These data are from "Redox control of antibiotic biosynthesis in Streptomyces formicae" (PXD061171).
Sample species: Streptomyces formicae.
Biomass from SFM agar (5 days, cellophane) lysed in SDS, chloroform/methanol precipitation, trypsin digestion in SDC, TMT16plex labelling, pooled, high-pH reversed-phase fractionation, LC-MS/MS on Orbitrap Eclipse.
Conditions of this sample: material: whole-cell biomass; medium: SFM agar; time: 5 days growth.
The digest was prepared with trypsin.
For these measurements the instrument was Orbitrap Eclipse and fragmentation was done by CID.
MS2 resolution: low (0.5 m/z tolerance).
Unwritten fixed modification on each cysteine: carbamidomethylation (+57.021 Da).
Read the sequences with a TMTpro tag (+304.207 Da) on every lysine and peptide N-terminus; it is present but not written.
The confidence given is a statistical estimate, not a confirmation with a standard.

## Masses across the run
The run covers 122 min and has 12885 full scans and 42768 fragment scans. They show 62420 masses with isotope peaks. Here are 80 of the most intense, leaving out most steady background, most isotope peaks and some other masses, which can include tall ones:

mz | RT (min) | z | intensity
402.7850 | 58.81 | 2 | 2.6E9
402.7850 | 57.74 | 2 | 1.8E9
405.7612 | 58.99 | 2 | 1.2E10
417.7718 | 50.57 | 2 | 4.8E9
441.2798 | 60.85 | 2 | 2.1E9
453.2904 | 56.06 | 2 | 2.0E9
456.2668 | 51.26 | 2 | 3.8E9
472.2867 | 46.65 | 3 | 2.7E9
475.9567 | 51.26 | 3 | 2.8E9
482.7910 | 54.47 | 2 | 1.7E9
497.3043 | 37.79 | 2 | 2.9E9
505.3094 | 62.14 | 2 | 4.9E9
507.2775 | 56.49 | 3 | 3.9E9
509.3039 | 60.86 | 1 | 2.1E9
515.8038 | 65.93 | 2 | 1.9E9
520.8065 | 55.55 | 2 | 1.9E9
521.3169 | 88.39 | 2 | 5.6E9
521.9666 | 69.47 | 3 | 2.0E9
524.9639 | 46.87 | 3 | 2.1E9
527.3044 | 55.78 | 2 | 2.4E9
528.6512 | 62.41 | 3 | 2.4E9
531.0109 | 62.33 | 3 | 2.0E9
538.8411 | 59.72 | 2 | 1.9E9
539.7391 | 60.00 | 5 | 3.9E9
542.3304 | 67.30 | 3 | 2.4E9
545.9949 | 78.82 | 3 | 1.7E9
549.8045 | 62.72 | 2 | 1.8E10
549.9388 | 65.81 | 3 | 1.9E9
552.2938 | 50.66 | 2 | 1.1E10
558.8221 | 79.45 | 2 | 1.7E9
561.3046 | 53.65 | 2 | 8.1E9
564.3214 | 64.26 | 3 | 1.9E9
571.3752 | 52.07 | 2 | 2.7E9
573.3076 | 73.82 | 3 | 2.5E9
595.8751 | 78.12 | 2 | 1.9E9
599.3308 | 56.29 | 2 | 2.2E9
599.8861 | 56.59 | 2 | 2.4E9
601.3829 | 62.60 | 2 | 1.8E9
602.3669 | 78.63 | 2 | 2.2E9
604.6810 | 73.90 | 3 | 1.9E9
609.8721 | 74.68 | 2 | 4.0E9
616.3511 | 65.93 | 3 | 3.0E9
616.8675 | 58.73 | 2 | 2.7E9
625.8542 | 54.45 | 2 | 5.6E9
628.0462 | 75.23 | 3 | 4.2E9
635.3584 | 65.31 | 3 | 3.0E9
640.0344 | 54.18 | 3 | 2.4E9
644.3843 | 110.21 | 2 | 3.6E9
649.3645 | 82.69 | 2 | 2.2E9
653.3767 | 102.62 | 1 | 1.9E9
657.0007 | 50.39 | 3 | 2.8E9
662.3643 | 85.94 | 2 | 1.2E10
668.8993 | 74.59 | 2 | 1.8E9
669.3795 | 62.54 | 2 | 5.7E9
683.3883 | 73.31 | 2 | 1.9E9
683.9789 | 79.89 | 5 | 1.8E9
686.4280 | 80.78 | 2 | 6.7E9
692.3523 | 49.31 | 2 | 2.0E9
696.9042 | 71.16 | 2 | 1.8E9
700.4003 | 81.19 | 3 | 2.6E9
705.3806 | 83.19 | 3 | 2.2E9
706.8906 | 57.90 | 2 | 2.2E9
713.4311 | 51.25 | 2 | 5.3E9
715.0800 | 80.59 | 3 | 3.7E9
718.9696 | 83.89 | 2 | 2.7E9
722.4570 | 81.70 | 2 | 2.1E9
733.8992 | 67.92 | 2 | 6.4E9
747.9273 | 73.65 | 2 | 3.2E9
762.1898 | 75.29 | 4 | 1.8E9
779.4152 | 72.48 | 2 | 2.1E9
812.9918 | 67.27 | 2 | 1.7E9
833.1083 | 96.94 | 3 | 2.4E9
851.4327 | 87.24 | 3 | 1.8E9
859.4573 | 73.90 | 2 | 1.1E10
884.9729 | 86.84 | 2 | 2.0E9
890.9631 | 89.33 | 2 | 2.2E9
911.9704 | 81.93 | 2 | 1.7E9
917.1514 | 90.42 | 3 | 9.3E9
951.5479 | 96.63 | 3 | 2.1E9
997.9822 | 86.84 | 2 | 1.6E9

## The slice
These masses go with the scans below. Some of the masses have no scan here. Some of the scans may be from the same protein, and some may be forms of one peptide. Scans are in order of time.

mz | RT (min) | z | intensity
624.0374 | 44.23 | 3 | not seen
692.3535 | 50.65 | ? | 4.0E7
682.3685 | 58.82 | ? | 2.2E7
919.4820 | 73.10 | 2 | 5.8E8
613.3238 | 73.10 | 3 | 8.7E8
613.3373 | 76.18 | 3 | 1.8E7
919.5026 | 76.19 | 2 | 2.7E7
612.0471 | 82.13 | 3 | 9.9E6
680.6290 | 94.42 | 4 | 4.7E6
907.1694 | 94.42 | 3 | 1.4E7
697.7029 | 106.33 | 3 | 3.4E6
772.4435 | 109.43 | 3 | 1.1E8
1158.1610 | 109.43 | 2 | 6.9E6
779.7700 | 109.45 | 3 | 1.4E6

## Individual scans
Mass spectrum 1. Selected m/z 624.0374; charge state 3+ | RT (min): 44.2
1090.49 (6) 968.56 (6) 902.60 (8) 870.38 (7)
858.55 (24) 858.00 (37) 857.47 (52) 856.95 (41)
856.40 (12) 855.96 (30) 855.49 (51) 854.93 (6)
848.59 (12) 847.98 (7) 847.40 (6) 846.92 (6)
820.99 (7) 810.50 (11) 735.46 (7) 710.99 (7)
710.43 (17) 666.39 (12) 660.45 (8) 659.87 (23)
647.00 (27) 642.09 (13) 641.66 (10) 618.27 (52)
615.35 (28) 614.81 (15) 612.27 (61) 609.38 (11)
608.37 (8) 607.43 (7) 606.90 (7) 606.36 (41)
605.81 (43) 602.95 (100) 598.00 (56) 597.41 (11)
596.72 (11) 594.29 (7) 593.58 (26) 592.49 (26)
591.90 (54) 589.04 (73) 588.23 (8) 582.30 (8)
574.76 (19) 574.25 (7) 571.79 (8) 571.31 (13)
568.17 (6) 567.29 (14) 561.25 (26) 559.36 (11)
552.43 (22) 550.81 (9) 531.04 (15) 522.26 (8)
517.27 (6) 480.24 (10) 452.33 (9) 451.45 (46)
Marked peaks:
451.45  y1
552.43  y2
666.39  y3
810.50  y5
968.56  y7
902.60  b6
480.24  b7²⁺
531.04  b8²⁺
559.36  b9²⁺
602.95  b10²⁺
659.87  b11²⁺
710.43  b12²⁺
735.46  y4-H2O
618.27  p-H2O³⁺
452.33  y1+i
Best match: RAVTAVGTGSNTK
Posterior probability: 0.75
Lower-ranked matches: MGLTIGVDIGGTK - 0.10
Source protein: ATP synthase gamma chain (atpG, A0A291QG19), if the peptide is right

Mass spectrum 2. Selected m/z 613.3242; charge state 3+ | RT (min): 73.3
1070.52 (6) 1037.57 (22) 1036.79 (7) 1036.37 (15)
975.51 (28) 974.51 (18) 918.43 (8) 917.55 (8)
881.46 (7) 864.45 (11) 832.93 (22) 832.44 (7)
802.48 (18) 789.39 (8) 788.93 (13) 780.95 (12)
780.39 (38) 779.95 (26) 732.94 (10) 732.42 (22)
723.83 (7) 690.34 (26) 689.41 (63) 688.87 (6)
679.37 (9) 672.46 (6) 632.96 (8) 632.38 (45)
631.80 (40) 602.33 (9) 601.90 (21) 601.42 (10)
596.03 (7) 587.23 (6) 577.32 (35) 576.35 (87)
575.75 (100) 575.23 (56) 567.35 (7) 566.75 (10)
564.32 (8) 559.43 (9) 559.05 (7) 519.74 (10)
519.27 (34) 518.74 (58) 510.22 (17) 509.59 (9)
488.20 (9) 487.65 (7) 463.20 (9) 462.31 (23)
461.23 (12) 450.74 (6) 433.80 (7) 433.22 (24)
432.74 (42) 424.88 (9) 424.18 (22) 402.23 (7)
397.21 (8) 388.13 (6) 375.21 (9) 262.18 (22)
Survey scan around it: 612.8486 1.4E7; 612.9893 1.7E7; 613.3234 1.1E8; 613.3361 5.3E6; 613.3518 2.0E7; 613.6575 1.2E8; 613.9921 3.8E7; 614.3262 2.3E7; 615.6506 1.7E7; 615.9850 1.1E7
Marked peaks:
262.18  y2
375.21  y3
462.31  y4
576.35  y5
689.41  y6
802.48  y7
402.23  y7²⁺
917.55  y8
974.51  y9
488.20  y9²⁺
564.32  b3
679.37  b4
864.45  b6
432.74  b6²⁺
461.23  b7²⁺
1036.37  b8
518.74  b8²⁺
575.75  b9²⁺
631.80  b10²⁺
732.42  b12²⁺
788.93  b13²⁺
832.44  b14²⁺
672.46  y6-NH3
779.95  b13-H2O²⁺
463.20  y4+i
577.32  y5+i
690.34  y6+i
Best match: SATDNAGDLINSLSR
Posterior probability: 0.99
Source protein: ATP synthase gamma chain (atpG, A0A291QG19)

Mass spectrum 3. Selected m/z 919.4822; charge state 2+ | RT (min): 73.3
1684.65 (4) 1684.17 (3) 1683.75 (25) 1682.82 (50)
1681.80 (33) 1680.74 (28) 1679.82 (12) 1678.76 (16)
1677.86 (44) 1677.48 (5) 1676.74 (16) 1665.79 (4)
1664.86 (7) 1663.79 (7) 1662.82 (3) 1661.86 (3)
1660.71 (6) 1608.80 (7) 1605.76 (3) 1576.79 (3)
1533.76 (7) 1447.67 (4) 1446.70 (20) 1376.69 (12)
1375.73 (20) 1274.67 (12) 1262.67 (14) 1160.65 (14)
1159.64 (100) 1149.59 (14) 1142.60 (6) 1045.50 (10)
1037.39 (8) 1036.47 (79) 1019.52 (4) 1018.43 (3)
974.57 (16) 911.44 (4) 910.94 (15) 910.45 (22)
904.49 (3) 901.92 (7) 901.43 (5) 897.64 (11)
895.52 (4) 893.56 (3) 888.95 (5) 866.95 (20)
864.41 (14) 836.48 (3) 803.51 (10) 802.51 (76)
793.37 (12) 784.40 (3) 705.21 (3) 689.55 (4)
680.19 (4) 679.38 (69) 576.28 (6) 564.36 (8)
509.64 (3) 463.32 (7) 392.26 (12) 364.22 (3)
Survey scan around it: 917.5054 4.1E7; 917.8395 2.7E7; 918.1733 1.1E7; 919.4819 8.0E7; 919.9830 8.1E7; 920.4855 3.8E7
The same neutral mass as scan 2, in a different charge state and at about the same time. Recurring here: scan 2's b3, b4, b6, b8, y5, y6, y7 and y9.
Marked peaks:
576.28  y5
689.55  y6
802.51  y7
974.57  y9
1045.50  y10
1159.64  y11
1274.67  y12
1375.73  y13
1446.70  y14
392.26  b1
463.32  b2
564.36  b3
679.38  b4
793.37  b5
864.41  b6
1036.47  b8
1149.59  b9
1262.67  b10
1576.79  b13
1663.79  b14
784.40  y7-H2O
1142.60  y11-NH3
904.49  b7-NH3
1018.43  b8-H2O
1019.52  b8-NH3
364.22  a1
836.48  a6
893.56  a7
910.45  p-H2O²⁺
680.19  b4+i
803.51  y7+i
1037.39  b8+i
1160.65  y11+i
1447.67  y14+i
1664.86  b14+i
Best match: SATDNAGDLINSLSR
Posterior probability: 0.99
Source protein: ATP synthase gamma chain (atpG, A0A291QG19)

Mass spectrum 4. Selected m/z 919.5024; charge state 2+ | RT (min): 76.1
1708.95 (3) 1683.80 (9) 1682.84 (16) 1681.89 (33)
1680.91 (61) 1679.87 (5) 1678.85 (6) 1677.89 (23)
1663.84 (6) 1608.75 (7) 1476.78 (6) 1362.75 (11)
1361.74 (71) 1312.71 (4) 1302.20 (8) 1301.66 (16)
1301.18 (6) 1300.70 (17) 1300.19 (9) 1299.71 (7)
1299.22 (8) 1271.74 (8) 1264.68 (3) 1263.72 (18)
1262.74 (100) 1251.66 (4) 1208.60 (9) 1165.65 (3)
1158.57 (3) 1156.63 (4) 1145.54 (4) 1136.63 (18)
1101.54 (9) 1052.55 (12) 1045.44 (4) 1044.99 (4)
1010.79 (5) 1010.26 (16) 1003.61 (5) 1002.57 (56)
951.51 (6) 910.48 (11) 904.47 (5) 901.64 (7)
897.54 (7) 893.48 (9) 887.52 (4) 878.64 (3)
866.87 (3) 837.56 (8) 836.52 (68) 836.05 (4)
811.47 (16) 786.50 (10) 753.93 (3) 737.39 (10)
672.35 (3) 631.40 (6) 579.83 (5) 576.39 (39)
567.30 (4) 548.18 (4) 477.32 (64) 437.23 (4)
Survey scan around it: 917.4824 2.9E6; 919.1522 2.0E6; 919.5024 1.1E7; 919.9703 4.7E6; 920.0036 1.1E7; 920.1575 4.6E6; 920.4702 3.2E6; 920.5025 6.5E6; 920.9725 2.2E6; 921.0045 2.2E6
Marked peaks:
567.30  y5
737.39  y7
836.52  y8
951.51  y9
1052.55  y10
1165.65  y11
1262.74  y12
1361.74  y13
1476.78  y14
477.32  b2
576.39  b3
786.50  b5
887.52  b6
1002.57  b7
1101.54  b8
1158.57  b9
1271.74  b10
1663.84  b14
672.35  y13-H2O²⁺
910.48  p-H2O²⁺
837.56  y8+i
1003.61  b7+i
1263.72  y12+i
1362.75  y13+i
Best match: GDVPITDVGLSAYAR
Posterior probability: 0.99
Source protein: Putative lipoprotein (KY5_4872, A0A291QDK6)

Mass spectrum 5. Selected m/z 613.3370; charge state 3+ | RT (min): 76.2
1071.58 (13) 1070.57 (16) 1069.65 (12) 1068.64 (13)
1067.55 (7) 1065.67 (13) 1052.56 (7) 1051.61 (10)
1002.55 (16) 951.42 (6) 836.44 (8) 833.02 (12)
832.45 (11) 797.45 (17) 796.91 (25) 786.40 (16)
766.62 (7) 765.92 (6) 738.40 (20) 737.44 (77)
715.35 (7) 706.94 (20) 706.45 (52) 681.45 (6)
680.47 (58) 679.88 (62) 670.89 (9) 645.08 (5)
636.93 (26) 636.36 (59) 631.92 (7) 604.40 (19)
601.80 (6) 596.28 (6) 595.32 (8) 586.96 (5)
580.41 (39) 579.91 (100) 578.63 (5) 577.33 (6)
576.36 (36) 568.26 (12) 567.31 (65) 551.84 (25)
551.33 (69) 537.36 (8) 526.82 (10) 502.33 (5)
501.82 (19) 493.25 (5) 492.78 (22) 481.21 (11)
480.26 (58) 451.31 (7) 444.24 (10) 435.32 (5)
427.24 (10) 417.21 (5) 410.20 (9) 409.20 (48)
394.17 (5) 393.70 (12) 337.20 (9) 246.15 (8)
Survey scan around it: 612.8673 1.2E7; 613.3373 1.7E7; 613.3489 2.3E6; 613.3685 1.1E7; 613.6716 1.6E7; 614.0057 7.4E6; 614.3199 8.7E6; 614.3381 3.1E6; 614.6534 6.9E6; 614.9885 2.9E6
Same neutral mass as scan 4, at another charge and at about the same time. Shared peaks include scan 4's b3, b5, b7, y5, y7, y8 and y9.
Marked peaks:
246.15  y2
409.20  y3
480.26  y4
567.31  y5
680.47  y6
737.44  y7
836.44  y8
951.42  y9
526.82  y10²⁺
631.92  y12²⁺
576.36  b3
337.20  b4²⁺
786.40  b5
1002.55  b7
501.82  b7²⁺
551.33  b8²⁺
579.91  b9²⁺
636.36  b10²⁺
679.88  b11²⁺
715.35  b12²⁺
796.91  b13²⁺
832.45  b14²⁺
492.78  b7-H2O²⁺
670.89  b11-H2O²⁺
706.45  b12-H2O²⁺
410.20  y3+i
481.21  y4+i
568.26  y5+i
577.33  b3+i
738.40  y7+i
Best match: GDVPITDVGLSAYAR
Posterior probability: 0.99
Source protein: Putative lipoprotein (KY5_4872, A0A291QDK6)

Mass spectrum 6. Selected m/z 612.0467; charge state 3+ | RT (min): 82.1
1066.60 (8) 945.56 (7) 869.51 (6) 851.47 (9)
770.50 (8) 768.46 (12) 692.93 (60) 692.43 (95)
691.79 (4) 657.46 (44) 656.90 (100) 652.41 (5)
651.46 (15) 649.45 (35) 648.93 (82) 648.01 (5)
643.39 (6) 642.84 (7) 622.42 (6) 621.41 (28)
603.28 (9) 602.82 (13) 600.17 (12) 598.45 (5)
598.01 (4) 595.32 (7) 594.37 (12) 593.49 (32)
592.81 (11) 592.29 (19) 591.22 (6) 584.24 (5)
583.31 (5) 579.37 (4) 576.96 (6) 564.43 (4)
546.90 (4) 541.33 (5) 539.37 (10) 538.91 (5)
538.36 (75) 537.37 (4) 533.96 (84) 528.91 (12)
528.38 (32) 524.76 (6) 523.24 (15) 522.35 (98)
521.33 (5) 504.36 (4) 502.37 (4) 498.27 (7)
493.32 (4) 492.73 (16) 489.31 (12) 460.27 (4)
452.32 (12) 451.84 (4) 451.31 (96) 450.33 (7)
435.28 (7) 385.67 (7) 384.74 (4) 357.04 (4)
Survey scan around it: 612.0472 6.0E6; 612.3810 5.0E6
Marked peaks:
451.31  y1
538.36  y2
651.46  y3
489.31  b2
657.46  b4
770.50  b5
869.51  b6
435.28  b6²⁺
492.73  b7²⁺
528.38  b8²⁺
592.29  b9²⁺
648.93  b10²⁺
692.43  b11²⁺
521.33  y2-NH3
652.41  y3+i
Best match: LAPAIVDAQLSK
Posterior probability: 0.99
Source protein: Putative lipoprotein (KY5_4872, A0A291QDK6)

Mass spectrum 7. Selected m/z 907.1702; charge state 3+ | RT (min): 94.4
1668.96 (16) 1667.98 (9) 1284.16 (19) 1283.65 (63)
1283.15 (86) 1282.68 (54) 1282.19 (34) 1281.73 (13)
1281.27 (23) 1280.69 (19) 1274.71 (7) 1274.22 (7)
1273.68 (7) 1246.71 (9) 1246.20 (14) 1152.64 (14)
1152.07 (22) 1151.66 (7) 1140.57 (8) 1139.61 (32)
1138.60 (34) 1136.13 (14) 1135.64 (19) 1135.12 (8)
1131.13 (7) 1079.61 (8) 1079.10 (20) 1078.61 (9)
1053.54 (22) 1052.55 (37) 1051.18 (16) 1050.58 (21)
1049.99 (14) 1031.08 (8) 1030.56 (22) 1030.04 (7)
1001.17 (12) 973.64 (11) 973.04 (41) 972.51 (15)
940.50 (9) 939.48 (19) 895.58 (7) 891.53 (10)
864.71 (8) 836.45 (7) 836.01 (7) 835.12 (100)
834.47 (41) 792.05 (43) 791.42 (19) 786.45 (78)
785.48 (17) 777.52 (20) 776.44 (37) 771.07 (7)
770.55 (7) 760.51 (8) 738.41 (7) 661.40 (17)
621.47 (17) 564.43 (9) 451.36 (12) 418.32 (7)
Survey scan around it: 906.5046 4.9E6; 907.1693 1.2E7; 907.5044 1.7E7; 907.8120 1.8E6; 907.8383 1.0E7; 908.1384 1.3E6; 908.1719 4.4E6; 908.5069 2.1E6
Marked peaks:
1138.60  y10
1667.98  y12
834.47  y12²⁺
973.04  y14²⁺
1030.04  y15²⁺
1152.07  y18²⁺
418.32  b1
661.40  b4
776.44  b5
939.48  b6
1052.55  b7
791.42  b9²⁺
1273.68  b18²⁺
1078.61  y16-H2O²⁺
777.52  b5+i
940.50  b6+i
1053.54  b7+i
Best match: IGADDYLPKPFAFSELTAR
Posterior probability: 0.90
Source protein: Transcriptional regulatory protein CutR (KY5_5991, A0A291QH18)

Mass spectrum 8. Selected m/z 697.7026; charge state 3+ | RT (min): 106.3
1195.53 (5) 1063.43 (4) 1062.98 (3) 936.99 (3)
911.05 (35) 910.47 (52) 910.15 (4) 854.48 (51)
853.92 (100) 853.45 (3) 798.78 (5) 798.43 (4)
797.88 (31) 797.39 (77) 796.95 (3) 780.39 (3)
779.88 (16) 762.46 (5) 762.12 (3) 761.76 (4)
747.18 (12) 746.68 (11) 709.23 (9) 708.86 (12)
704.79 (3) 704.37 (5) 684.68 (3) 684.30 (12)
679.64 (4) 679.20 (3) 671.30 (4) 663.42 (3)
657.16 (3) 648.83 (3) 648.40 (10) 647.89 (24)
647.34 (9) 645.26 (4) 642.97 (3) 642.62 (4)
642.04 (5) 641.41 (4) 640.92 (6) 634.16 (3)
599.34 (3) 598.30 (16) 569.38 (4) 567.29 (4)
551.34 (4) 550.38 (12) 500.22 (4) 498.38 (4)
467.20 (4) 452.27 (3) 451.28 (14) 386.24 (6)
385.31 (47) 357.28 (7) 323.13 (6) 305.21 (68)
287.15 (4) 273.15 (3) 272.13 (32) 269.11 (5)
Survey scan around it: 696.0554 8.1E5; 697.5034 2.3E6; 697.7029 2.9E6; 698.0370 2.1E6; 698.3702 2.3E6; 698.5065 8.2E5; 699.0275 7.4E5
Marked peaks:
272.13  y2
385.31  y3
498.38  y4
569.38  y5
684.30  y6
567.29  b2
1195.53  b8
598.30  b8²⁺
647.89  b9²⁺
704.37  b10²⁺
797.88  b12²⁺
853.92  b13²⁺
910.47  b14²⁺
780.39  y7-NH3
386.24  y3+i
Best match: DFEPSAEDVLDALLPR
Posterior probability: 0.99
Source protein: ATP synthase gamma chain (atpG, A0A291QG19)

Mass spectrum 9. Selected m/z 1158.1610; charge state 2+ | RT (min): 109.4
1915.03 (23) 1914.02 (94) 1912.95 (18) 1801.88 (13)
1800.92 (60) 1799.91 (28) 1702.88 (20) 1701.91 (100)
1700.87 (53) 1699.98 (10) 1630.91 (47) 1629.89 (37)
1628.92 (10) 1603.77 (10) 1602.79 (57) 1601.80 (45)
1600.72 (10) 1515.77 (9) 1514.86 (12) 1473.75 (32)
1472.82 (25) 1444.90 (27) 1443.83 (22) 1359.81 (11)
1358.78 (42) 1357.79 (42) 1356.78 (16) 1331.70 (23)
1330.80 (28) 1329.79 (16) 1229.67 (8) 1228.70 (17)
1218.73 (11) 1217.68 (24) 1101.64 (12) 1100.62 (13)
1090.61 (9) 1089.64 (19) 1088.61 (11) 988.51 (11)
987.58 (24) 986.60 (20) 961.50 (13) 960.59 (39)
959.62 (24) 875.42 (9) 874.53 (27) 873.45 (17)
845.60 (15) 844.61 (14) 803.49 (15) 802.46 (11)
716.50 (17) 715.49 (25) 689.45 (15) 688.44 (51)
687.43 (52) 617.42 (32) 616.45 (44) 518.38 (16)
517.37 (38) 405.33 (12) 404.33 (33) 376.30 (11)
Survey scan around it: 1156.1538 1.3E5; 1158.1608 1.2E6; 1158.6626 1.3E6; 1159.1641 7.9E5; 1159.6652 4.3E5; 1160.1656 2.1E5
Marked peaks:
687.43  y7
802.46  y8
873.45  y9
986.60  y10
1356.78  y13
1600.72  y15
404.33  b1
715.49  b4
844.61  b5
959.62  b6
1088.61  b7
1329.79  b9
1628.92  b12
376.30  a1
517.37  y5 or b2
616.45  y6 or b3
1699.98  b13 or y16
405.33  b1+i
Best match: VLVVEDEQLLADAVATGLR
Posterior probability: 0.99
Source protein: Transcriptional regulatory protein CutR (KY5_5991, A0A291QH18)

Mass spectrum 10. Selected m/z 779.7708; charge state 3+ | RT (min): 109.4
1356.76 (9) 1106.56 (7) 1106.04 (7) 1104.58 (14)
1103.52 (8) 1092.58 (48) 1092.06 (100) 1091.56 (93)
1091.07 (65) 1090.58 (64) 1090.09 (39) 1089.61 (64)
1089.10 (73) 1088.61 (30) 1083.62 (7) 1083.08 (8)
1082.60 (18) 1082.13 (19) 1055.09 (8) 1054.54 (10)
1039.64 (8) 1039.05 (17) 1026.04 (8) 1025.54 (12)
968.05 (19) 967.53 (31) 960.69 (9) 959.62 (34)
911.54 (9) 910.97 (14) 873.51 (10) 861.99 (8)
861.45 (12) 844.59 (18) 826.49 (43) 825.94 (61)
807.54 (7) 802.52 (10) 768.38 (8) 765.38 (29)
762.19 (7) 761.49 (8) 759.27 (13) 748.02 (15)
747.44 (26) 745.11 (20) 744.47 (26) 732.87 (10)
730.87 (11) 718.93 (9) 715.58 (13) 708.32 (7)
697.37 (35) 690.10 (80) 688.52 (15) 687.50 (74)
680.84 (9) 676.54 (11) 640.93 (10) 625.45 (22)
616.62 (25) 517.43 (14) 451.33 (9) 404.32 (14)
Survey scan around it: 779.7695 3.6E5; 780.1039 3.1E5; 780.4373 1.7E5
Marked peaks: no assignments
Best match: no confident match

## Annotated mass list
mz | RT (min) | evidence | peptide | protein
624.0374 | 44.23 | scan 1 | RAVTAVGTGSNTK (uncertain) | atpG, if the peptide is right
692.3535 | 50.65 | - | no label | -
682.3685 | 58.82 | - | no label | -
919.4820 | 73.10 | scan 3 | SATDNAGDLINSLSR | atpG
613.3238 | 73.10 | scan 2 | SATDNAGDLINSLSR | atpG
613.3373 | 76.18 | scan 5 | GDVPITDVGLSAYAR | Putative lipoprotein (A0A291QDK6)
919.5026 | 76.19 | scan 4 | GDVPITDVGLSAYAR | Putative lipoprotein (A0A291QDK6)
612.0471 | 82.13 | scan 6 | LAPAIVDAQLSK | Putative lipoprotein (A0A291QDK6)
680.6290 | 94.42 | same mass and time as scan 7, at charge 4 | IGADDYLPKPFAFSELTAR | Transcriptional regulatory protein CutR (A0A291QH18)
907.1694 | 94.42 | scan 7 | IGADDYLPKPFAFSELTAR | Transcriptional regulatory protein CutR (A0A291QH18)
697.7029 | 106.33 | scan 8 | DFEPSAEDVLDALLPR | atpG
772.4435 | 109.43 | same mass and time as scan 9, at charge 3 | VLVVEDEQLLADAVATGLR | Transcriptional regulatory protein CutR (A0A291QH18)
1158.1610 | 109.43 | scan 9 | VLVVEDEQLLADAVATGLR | Transcriptional regulatory protein CutR (A0A291QH18)
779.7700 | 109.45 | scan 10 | no label | -

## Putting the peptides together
- Scans 2, 3 and 8: 2 peptides of ATP synthase gamma chain (atpG, A0A291QG19). These scans cover residues 216-231 and 258-272 of its 305 residues. Scan 1 may belong here too.
- Scans 4, 5 and 6: 2 peptides of Putative lipoprotein (KY5_4872, A0A291QDK6). These scans cover residues 152-166 and 276-287 of its 288 residues.
- Scans 7 and 9: 2 peptides of Transcriptional regulatory protein CutR (KY5_5991, A0A291QH18). These scans cover residues 3-21 and 93-111 of its 217 residues.